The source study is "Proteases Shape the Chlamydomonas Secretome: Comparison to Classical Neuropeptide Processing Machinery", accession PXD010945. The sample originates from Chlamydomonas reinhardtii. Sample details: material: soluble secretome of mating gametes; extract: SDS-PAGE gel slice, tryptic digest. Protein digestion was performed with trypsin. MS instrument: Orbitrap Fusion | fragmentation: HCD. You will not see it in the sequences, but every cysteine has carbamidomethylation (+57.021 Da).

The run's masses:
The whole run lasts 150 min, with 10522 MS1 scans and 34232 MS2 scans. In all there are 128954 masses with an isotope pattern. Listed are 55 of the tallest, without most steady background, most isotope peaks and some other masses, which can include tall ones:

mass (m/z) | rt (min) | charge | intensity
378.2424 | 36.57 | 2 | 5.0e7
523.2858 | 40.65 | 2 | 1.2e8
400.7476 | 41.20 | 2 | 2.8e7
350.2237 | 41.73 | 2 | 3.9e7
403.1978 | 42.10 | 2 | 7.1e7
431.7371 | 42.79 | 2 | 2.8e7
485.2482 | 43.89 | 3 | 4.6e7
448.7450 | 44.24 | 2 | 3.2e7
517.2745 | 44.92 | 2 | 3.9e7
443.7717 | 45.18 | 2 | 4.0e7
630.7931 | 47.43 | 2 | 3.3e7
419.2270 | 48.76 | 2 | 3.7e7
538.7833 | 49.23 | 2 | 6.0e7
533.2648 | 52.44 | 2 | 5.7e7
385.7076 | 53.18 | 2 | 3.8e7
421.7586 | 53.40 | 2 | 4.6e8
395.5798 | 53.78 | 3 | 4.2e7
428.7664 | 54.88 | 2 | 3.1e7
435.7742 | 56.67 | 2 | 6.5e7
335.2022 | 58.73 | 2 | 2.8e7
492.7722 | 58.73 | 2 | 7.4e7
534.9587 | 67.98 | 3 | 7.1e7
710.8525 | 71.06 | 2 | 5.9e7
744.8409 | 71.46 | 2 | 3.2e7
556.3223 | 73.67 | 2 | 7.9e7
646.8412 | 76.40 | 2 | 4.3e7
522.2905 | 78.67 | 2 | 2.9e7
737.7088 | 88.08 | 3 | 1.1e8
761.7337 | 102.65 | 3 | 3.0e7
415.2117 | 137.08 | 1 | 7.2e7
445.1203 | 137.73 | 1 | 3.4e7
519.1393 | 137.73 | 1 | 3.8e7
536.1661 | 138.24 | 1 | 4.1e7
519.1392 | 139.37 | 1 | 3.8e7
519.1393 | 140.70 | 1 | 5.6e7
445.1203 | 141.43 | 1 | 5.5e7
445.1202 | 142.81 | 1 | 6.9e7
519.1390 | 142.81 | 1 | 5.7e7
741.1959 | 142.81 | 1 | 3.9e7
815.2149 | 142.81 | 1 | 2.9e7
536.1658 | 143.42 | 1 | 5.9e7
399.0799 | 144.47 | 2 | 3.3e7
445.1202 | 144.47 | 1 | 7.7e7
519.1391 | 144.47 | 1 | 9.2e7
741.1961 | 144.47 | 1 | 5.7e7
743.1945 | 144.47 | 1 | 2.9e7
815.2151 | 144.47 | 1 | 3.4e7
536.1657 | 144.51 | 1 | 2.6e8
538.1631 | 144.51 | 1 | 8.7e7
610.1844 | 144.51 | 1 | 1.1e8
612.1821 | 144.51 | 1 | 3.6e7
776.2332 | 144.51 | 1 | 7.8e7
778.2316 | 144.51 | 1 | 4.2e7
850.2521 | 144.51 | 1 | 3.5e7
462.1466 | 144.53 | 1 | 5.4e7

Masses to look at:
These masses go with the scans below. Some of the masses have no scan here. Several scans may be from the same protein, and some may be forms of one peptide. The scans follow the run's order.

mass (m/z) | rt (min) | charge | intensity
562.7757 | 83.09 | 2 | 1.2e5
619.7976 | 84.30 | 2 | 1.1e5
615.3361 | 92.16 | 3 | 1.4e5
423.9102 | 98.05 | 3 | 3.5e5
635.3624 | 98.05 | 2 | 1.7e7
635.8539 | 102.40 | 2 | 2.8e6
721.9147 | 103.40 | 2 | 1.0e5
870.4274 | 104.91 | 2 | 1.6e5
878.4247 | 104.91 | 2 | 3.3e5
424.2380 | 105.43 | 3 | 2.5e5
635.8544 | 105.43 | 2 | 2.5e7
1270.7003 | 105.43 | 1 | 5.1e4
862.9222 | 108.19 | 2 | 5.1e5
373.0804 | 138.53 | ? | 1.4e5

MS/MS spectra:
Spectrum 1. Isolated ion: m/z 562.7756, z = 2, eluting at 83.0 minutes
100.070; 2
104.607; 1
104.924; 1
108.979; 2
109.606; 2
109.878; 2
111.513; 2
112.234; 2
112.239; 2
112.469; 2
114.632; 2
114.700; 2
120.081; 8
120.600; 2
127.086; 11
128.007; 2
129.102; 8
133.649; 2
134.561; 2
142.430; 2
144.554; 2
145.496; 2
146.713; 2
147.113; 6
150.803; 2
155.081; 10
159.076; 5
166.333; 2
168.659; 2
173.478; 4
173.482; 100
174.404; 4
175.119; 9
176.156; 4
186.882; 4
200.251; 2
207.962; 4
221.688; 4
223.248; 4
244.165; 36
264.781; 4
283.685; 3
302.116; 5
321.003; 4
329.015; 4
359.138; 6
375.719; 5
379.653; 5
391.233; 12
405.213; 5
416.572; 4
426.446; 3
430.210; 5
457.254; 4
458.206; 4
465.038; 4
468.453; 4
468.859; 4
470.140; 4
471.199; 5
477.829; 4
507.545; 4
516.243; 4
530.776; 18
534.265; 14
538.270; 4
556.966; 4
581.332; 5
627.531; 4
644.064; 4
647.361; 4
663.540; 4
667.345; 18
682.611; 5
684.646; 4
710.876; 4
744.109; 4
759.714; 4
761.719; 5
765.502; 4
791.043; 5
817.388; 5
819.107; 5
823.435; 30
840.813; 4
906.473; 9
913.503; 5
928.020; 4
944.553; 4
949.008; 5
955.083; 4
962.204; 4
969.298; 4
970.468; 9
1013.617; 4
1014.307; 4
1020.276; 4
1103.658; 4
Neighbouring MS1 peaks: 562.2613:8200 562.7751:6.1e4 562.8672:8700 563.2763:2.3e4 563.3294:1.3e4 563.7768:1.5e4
Matched peaks:
m/z 147.113: y1
m/z 244.165: y2
m/z 391.233: y3
m/z 667.345: y5
m/z 823.435: y7
m/z 970.468: y8
m/z 534.265: y9 2+
m/z 155.081: b2
m/z 302.116: b3
m/z 359.138: b4
m/z 458.206: b5
m/z 129.102: y1-H2O
m/z 906.473: y8-CH4SO
m/z 817.388: b8-CH4SO
m/z 127.086: a2
m/z 430.210: a5
m/z 530.776: precursor-CH4SO 2+
m/z 120.081: imm(F)
Possible sequences: {"GPM[Oxidation]GVFEFPK": "99%"}
From: a variant or close relative of Phosphoglycerate kinase, chloroplastic (P41758)

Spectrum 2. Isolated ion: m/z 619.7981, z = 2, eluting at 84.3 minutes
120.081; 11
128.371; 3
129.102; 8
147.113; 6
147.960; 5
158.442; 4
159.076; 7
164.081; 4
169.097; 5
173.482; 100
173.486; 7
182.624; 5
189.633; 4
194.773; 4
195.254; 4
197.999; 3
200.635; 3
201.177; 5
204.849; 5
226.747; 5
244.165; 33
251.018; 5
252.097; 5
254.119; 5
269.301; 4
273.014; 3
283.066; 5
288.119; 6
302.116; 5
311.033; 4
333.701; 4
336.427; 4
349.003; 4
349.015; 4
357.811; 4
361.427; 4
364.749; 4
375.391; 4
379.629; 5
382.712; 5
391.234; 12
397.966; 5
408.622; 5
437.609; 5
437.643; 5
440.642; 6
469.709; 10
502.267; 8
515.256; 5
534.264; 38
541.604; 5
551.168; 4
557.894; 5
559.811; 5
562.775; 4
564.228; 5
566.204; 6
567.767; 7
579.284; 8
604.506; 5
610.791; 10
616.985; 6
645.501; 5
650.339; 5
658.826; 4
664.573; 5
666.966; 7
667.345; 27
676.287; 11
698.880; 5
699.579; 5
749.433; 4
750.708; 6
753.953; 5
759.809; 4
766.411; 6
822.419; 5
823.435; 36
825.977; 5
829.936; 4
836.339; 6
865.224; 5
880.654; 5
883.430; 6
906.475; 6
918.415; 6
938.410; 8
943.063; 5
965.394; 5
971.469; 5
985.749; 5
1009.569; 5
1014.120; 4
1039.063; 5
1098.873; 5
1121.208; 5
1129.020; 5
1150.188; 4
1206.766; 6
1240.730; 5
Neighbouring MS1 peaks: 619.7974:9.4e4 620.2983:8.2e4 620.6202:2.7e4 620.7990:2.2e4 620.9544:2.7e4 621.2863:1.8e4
Compared with scan 1, the neutral mass is about 114.04 Da heavier. The peaks in common include that scan's y1, y2, y3, y5, y7 and y9 2+.
Matched peaks:
m/z 147.113: y1
m/z 244.165: y2
m/z 391.234: y3
m/z 667.345: y5
m/z 766.411: y6
m/z 823.435: y7
m/z 534.264: y9 2+
m/z 562.775: y10 2+
m/z 129.102: y1-H2O
m/z 502.267: y4-H2O
m/z 906.475: y8-CH4SO
m/z 252.097: b3-NH3
m/z 610.791: precursor-H2O 2+
m/z 302.116: int GPM[Oxidation]
m/z 120.081: imm(F)
Possible sequences: {"NGPM[Oxidation]GVFEFPK": "99%"}
From: a variant or close relative of Phosphoglycerate kinase, chloroplastic (P41758)

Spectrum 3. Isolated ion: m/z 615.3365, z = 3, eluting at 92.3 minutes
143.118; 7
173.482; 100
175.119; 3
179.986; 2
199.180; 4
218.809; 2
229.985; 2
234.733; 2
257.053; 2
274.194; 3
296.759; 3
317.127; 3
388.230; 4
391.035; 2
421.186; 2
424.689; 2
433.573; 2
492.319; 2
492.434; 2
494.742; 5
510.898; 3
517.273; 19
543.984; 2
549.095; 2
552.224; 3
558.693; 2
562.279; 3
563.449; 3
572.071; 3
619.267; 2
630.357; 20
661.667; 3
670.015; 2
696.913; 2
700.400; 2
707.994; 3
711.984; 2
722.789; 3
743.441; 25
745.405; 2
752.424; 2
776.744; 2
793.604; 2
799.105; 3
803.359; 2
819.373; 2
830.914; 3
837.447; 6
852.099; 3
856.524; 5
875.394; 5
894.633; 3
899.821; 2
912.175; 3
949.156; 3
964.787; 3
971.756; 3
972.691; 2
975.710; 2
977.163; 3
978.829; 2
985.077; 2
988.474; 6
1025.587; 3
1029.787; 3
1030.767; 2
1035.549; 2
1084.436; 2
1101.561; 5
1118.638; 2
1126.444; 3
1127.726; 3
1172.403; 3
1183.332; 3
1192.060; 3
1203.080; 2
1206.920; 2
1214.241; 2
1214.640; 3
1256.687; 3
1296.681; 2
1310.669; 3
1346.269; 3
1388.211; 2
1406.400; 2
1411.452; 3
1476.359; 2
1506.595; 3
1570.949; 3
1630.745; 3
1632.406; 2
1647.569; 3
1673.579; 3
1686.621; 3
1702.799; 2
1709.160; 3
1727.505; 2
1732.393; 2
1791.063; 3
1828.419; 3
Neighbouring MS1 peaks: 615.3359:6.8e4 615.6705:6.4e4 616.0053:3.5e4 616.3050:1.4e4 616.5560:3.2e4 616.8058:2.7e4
Matched peaks:
m/z 175.119: y1
m/z 388.230: y3
m/z 517.273: y4
m/z 630.357: y5
m/z 743.441: y6
m/z 856.524: y7
m/z 837.447: y15 2+
m/z 875.394: b9
m/z 988.474: b10
m/z 494.742: b10 2+
m/z 1101.561: b11
m/z 1214.640: b12
m/z 143.118: a2
Possible sequences: {"AVGAM[Oxidation]KN[Deamidated]GELLLLENVR": "90%"}
From: a variant or close relative of Phosphoglycerate kinase, chloroplastic (P41758)

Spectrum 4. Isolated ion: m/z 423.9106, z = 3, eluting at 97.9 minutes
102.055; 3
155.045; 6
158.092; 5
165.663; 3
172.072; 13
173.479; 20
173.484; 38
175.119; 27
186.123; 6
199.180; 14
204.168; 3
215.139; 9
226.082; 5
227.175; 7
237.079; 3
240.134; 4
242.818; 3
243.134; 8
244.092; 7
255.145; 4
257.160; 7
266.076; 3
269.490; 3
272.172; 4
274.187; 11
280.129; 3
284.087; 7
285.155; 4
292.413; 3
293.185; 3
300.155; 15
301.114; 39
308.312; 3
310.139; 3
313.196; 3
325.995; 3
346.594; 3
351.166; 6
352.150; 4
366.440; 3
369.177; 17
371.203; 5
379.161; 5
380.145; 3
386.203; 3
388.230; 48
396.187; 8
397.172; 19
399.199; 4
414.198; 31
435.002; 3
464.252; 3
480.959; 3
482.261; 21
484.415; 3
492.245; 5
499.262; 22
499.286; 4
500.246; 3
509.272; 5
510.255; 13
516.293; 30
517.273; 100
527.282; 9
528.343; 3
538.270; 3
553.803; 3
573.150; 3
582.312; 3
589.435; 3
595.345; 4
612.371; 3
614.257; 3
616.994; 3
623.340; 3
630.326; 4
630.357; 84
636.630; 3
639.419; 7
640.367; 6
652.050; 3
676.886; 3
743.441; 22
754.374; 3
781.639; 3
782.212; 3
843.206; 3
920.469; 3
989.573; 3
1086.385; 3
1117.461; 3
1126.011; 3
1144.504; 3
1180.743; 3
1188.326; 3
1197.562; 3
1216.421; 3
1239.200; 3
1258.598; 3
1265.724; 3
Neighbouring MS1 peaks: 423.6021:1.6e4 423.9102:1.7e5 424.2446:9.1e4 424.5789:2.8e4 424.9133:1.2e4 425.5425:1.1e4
Compared with scan 3, this peptide measures about 574.28 Da lighter. Shared peaks include scan 3's y1, y3, y4, y5 and y6. Shifted by that mass: scan 3's b9 to 301.114 (b3 here), b10 to 414.198 (b4 here), b11 to 527.282 (b5 here), b12 to 640.367 (b6 here).
Matched peaks:
m/z 175.119: y1
m/z 274.187: y2
m/z 388.230: y3
m/z 517.273: y4
m/z 630.357: y5
m/z 743.441: y6
m/z 172.072: b2
m/z 301.114: b3
m/z 414.198: b4
m/z 527.282: b5
m/z 640.367: b6
m/z 158.092: y1-NH3
m/z 257.160: y2-NH3
m/z 371.203: y3-NH3
m/z 499.262: y4-H2O
m/z 500.246: y4-NH3
m/z 155.045: b2-NH3
m/z 284.087: b3-NH3
m/z 396.187: b4-H2O
m/z 397.172: b4-NH3
m/z 509.272: b5-H2O
m/z 510.255: b5-NH3
m/z 623.340: b6-NH3
m/z 386.203: a4
m/z 499.286: a5
m/z 612.371: a6
m/z 199.180: int LL-CO
m/z 215.139: int EL-CO
m/z 226.082: int EN-H2O
m/z 227.175: int LL
m/z 243.134: int EL
m/z 244.092: int EN
m/z 300.155: int GEL
m/z 102.055: imm(E)
Possible sequences: {"NGELLLLENVR": "99%"}
From: a variant or close relative of Phosphoglycerate kinase, chloroplastic (P41758)

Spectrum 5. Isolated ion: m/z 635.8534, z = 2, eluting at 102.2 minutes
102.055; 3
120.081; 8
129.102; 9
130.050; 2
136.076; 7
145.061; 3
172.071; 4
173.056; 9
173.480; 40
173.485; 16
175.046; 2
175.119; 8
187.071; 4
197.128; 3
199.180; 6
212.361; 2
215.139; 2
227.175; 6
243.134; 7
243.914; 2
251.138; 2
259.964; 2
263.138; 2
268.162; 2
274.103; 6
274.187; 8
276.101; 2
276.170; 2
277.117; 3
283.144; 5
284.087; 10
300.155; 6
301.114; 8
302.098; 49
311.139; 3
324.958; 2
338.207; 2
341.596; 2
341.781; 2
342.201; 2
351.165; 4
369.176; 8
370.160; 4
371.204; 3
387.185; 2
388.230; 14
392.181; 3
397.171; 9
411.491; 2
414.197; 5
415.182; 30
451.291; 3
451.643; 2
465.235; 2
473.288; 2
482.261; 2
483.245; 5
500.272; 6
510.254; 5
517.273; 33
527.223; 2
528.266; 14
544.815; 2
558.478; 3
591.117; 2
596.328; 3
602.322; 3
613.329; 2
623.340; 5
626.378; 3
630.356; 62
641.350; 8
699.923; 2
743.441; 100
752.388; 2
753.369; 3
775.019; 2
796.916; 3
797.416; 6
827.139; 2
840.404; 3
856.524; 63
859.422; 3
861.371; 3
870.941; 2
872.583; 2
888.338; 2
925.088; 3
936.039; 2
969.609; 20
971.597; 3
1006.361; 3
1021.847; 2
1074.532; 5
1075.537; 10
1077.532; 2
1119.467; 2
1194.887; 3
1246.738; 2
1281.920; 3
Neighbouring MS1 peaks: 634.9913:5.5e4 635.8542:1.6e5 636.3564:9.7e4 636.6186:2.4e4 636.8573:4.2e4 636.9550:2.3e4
Relative to scan 4, this peptide measures about 0.98 Da heavier. The peaks in common include scan 4's y1, y2, y3, y4, y5 and y6. Moved by the same mass: that scan's b2 to 173.056, b3 to 302.098, b4 to 415.182, b5 to 528.266, b6 to 641.350.
Matched peaks:
m/z 175.119: y1
m/z 274.187: y2
m/z 388.230: y3
m/z 517.273: y4
m/z 630.356: y5
m/z 743.441: y6
m/z 856.524: y7
m/z 969.609: y8
m/z 173.056: b2
m/z 302.098: b3
m/z 415.182: b4
m/z 528.266: b5
m/z 641.350: b6
m/z 371.204: y3-NH3
m/z 613.329: y5-NH3
m/z 284.087: b3-H2O
m/z 397.171: b4-H2O
m/z 510.254: b5-H2O
m/z 623.340: b6-H2O
m/z 145.061: a2
m/z 274.103: a3
m/z 387.185: a4
m/z 500.272: a5
m/z 187.071: int GE
m/z 199.180: int LL-CO
m/z 215.139: int EL-CO
m/z 227.175: int LL
m/z 243.134: int EL
m/z 300.155: int GEL
m/z 102.055: imm(E)
Possible sequences: {"N[Deamidated]GELLLLENVR": "99%"}
From: a variant or close relative of Phosphoglycerate kinase, chloroplastic (P41758)

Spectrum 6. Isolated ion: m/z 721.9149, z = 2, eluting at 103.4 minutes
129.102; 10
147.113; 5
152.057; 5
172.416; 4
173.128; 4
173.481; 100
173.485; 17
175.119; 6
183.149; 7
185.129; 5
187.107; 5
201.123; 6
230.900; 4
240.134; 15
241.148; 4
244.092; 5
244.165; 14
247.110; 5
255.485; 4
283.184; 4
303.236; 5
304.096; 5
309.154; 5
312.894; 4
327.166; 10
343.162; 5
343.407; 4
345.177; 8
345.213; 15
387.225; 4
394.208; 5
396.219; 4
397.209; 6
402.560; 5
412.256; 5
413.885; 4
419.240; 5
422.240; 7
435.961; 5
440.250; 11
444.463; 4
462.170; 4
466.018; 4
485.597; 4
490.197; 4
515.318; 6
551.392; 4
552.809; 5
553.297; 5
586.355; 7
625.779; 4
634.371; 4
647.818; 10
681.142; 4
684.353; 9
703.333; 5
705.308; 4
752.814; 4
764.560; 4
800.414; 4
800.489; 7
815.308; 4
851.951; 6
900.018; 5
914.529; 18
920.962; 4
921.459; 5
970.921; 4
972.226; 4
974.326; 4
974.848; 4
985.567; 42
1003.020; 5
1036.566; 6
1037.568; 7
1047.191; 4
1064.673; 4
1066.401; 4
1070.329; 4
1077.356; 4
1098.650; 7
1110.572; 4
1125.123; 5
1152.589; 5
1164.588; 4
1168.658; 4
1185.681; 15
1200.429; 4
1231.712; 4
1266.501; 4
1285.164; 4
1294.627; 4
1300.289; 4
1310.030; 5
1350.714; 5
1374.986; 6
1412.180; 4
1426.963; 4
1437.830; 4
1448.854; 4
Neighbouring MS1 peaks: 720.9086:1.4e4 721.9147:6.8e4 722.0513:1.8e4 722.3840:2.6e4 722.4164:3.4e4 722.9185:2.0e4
Matched peaks:
m/z 147.113: y1
m/z 244.165: y2
m/z 345.213: y3
m/z 515.318: y5
m/z 586.355: y6
m/z 800.489: y8
m/z 914.529: y9
m/z 985.567: y10
m/z 1098.650: y11
m/z 1185.681: y12
m/z 345.177: b4
m/z 129.102: y1-H2O
m/z 1168.658: y12-NH3
m/z 634.371: y13-NH3 2+
m/z 240.134: b3-H2O
m/z 327.166: b4-H2O
m/z 440.250: b5-H2O
Possible sequences: {"GTVSIANTLAGLTPK": "99%"}
From: a variant or close relative of Phosphoglycerate kinase, chloroplastic (P41758)

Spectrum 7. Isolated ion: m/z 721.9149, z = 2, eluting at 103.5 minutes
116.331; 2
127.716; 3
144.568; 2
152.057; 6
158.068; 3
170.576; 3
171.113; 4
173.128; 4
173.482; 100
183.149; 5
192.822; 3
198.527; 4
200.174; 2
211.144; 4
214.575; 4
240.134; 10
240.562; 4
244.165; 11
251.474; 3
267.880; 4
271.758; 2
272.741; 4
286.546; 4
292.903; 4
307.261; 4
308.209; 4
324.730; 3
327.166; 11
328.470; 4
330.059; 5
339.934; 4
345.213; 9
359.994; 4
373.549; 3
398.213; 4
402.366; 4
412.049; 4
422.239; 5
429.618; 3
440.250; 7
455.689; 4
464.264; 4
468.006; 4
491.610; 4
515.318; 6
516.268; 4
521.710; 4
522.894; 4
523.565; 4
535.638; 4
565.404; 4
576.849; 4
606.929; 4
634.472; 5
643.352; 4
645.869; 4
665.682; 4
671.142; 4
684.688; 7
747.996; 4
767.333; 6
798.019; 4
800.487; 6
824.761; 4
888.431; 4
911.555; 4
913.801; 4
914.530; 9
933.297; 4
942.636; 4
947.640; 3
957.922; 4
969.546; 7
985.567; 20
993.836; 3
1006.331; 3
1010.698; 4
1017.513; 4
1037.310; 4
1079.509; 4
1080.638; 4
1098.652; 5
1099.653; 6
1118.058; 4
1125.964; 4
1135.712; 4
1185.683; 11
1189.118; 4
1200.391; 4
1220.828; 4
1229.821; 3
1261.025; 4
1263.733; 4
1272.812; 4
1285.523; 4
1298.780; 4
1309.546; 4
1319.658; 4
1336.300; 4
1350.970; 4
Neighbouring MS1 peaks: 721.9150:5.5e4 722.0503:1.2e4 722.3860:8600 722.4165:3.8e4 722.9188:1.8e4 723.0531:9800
The same precursor as scan 6 and at about the same time. The peaks in common include scan 6's y2, y3, y5, y8, y9, y10, y11 and y12.
Matched peaks:
m/z 244.165: y2
m/z 345.213: y3
m/z 515.318: y5
m/z 800.487: y8
m/z 914.530: y9
m/z 985.567: y10
m/z 1098.652: y11
m/z 1185.683: y12
m/z 1080.638: y11-H2O
m/z 240.134: b3-H2O
m/z 327.166: b4-H2O
m/z 440.250: b5-H2O
m/z 1099.653: y11 isotope
Possible sequences: {"GTVSIANTLAGLTPK": "99%"}
From: a variant or close relative of Phosphoglycerate kinase, chloroplastic (P41758)

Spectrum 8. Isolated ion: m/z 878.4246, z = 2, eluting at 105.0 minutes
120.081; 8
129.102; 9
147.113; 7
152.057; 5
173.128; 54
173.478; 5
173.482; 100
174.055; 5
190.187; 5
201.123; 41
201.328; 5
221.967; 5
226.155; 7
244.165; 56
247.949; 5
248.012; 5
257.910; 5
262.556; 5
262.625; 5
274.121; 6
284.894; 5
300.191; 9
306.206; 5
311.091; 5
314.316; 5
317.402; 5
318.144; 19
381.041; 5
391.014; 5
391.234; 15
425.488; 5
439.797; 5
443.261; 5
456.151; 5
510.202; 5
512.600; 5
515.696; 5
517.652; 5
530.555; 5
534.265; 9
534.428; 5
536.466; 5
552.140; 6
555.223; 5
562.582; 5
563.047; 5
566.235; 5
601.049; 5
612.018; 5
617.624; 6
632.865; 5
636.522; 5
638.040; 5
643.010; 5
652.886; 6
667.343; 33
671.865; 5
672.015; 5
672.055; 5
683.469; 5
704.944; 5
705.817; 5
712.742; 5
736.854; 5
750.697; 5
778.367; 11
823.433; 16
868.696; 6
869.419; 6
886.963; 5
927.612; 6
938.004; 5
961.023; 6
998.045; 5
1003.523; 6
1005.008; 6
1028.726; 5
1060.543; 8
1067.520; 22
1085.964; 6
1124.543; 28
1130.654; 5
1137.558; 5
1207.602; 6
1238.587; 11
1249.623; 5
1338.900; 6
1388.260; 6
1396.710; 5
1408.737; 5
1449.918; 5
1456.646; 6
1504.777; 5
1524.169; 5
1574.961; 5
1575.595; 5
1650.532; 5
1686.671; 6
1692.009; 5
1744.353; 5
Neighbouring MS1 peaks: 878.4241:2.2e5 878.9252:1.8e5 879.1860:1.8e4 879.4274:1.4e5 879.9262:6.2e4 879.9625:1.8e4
Compared with scan 2, this peptide measures about 517.25 Da heavier. Recurring here: scan 2's y1, y2, y3, y5, y7 and y9 2+.
Matched peaks:
m/z 147.113: y1
m/z 244.165: y2
m/z 391.234: y3
m/z 667.343: y5
m/z 823.433: y7
m/z 1067.520: y9
m/z 534.265: y9 2+
m/z 1124.543: y10
m/z 1238.587: y11
m/z 1456.646: y12
m/z 778.367: y13 2+
m/z 201.123: b2
m/z 300.191: b3
m/z 129.102: y1-H2O
m/z 226.155: y2-H2O
m/z 1003.523: y9-CH4SO
m/z 1060.543: y10-CH4SO
m/z 173.128: a2
m/z 869.419: precursor-H2O 2+
m/z 120.081: imm(F)
Possible sequences: {"TVVW[Dioxidation]NGPM[Oxidation]GVFEFPK": "90%"}
From: a variant or close relative of Phosphoglycerate kinase, chloroplastic (P41758)

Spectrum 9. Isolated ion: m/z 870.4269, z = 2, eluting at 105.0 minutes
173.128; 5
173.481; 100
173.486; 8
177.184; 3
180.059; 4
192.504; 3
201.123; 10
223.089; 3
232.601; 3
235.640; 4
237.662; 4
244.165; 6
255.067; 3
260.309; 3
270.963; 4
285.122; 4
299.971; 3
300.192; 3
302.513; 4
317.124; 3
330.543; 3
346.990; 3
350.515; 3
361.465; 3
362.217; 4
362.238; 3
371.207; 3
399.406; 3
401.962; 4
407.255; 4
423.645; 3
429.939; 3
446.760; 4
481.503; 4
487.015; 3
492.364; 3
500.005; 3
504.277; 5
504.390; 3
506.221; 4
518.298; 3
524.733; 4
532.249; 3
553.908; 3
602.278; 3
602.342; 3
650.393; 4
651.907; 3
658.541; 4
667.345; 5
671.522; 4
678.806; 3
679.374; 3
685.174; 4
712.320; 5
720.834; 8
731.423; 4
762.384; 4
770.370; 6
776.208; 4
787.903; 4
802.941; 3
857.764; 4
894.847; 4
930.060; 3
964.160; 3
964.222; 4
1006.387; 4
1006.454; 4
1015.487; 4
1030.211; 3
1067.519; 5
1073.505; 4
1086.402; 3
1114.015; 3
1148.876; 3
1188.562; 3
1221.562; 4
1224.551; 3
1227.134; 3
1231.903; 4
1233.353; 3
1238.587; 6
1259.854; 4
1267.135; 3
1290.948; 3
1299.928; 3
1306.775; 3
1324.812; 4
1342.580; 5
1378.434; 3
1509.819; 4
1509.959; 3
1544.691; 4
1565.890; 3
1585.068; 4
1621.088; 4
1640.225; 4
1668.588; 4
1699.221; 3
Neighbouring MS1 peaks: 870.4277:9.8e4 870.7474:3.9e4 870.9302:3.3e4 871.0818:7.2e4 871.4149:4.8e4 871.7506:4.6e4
Matched peaks:
m/z 244.165: y2
m/z 667.345: y5
m/z 1067.519: y9
m/z 1238.587: y11
m/z 720.834: y12 2+
m/z 201.123: b2
m/z 300.192: b3
m/z 1073.505: b10
m/z 1221.562: y11-NH3
m/z 712.320: y12-NH3 2+
m/z 173.128: a2
Possible sequences: {"TVVW[Oxidation]NGPM[Oxidation]GVFEFPK": "35%"}
From: a variant or close relative of Phosphoglycerate kinase, chloroplastic (P41758), if the peptide is right

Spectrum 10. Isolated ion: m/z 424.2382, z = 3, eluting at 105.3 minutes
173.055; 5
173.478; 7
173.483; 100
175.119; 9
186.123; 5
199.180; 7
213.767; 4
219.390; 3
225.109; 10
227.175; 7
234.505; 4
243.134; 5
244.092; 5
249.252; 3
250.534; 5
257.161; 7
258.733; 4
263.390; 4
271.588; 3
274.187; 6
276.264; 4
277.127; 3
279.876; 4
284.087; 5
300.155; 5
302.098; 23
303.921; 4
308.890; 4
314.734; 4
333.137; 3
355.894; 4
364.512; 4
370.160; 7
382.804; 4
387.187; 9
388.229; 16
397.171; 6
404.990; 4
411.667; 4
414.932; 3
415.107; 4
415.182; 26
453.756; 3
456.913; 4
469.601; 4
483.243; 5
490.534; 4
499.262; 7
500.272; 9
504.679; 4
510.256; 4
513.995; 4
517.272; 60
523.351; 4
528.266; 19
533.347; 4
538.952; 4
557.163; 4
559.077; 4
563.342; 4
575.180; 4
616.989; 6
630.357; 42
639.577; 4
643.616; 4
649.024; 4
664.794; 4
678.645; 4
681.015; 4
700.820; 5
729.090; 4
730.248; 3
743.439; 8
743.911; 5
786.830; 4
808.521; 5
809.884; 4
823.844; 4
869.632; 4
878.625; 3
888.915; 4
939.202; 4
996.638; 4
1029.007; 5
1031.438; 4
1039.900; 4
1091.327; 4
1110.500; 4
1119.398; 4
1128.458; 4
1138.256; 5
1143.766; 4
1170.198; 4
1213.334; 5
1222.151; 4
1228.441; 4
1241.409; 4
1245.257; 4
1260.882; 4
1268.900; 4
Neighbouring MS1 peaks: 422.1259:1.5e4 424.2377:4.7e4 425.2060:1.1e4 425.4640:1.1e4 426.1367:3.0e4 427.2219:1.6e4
The same neutral mass as scan 5, at another charge, but 3 min later. Recurring here: that scan's b4, b5, y1, y2, y3, y4, y5 and y6.
Matched peaks:
m/z 175.119: y1
m/z 274.187: y2
m/z 388.229: y3
m/z 517.272: y4
m/z 630.357: y5
m/z 743.439: y6
m/z 173.055: b2
m/z 302.098: b3
m/z 415.182: b4
m/z 528.266: b5
m/z 257.161: y2-NH3
m/z 499.262: y4-H2O
m/z 284.087: b3-H2O
m/z 397.171: b4-H2O
m/z 510.256: b5-H2O
m/z 387.187: a4
m/z 500.272: a5
m/z 300.155: int GEL
Possible sequences: {"N[Deamidated]GELLLLENVR": "99%"}
From: a variant or close relative of Phosphoglycerate kinase, chloroplastic (P41758)

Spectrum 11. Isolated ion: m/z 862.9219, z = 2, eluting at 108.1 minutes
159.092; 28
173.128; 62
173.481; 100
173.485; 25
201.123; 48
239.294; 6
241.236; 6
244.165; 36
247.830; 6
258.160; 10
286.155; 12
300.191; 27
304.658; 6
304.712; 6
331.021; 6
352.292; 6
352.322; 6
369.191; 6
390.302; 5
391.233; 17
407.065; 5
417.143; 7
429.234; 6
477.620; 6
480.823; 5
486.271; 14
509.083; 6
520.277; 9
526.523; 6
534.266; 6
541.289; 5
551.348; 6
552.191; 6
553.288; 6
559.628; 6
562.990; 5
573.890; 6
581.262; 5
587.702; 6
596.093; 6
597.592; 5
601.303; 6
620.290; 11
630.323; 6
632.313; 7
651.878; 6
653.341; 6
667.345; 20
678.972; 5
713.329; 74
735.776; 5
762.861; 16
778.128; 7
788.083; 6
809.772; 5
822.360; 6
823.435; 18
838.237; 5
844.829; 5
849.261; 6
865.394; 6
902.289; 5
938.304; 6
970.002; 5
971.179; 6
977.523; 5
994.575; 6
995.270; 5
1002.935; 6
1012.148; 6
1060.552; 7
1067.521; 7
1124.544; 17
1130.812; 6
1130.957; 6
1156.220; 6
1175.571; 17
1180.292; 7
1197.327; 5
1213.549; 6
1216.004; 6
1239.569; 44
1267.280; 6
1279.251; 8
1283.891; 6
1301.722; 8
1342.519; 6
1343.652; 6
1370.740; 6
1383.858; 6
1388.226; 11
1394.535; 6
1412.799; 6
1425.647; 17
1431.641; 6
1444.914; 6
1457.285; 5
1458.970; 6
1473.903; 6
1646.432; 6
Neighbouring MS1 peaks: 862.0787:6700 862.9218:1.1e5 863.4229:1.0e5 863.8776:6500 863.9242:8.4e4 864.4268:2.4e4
Against scan 8, this peptide measures about 31.01 Da lighter. Shared peaks include scan 8's b3, y2, y3, y5, y7, y9, y9 2+ and y10. Shifted by that mass, divided by the ion's charge: that scan's y12 to 1425.647, y13 2+ to 762.861.
Matched peaks:
m/z 244.165: y2
m/z 391.233: y3
m/z 520.277: y4
m/z 667.345: y5
m/z 823.435: y7
m/z 1067.521: y9
m/z 534.266: y9 2+
m/z 1124.544: y10
m/z 1239.569: y11
m/z 620.290: y11 2+
m/z 1425.647: y12
m/z 713.329: y12 2+
m/z 762.861: y13 2+
m/z 201.123: b2
m/z 300.191: b3
m/z 486.271: b4
m/z 601.303: b5
m/z 1060.552: y10-CH4SO
m/z 1175.571: y11-CH4SO
m/z 173.128: a2
m/z 258.160: int VW-CO
m/z 286.155: int VW
m/z 417.143: int N[Deamidated]GPM[Oxidation]
m/z 159.092: imm(W)
Possible sequences: {"TVVWN[Deamidated]GPM[Oxidation]GVFEFPK": "98%"}
From: a variant or close relative of Phosphoglycerate kinase, chloroplastic (P41758)

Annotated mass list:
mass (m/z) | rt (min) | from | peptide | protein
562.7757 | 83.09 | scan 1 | GPM[Oxidation]GVFEFPK | a variant or close relative of Phosphoglycerate kinase, chloroplastic (P41758)
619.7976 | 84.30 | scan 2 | NGPM[Oxidation]GVFEFPK | a variant or close relative of Phosphoglycerate kinase, chloroplastic (P41758)
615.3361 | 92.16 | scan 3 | AVGAM[Oxidation]KN[Deamidated]GELLLLENVR | a variant or close relative of Phosphoglycerate kinase, chloroplastic (P41758)
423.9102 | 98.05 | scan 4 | NGELLLLENVR | a variant or close relative of Phosphoglycerate kinase, chloroplastic (P41758)
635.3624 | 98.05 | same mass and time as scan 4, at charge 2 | NGELLLLENVR | a variant or close relative of Phosphoglycerate kinase, chloroplastic (P41758)
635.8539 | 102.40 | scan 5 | N[Deamidated]GELLLLENVR | a variant or close relative of Phosphoglycerate kinase, chloroplastic (P41758)
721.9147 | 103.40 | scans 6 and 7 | GTVSIANTLAGLTPK | a variant or close relative of Phosphoglycerate kinase, chloroplastic (P41758)
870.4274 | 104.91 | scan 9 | TVVW[Oxidation]NGPM[Oxidation]GVFEFPK (only a guess) | a variant or close relative of Phosphoglycerate kinase, chloroplastic (P41758), if the peptide is right
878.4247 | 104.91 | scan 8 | TVVW[Dioxidation]NGPM[Oxidation]GVFEFPK | a variant or close relative of Phosphoglycerate kinase, chloroplastic (P41758)
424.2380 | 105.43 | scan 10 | N[Deamidated]GELLLLENVR | a variant or close relative of Phosphoglycerate kinase, chloroplastic (P41758)
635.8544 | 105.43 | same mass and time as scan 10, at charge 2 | N[Deamidated]GELLLLENVR | a variant or close relative of Phosphoglycerate kinase, chloroplastic (P41758)
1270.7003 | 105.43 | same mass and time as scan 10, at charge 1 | N[Deamidated]GELLLLENVR | a variant or close relative of Phosphoglycerate kinase, chloroplastic (P41758)
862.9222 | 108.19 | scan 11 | TVVWN[Deamidated]GPM[Oxidation]GVFEFPK | a variant or close relative of Phosphoglycerate kinase, chloroplastic (P41758)
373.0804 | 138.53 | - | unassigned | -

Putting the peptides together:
- Scans 1, 2, 3, 4, 5, 6, 7, 8, 10 and 11: 6 peptides of Phosphoglycerate kinase, chloroplastic (P41758) or of its close relatives. Scan 9 may belong here too.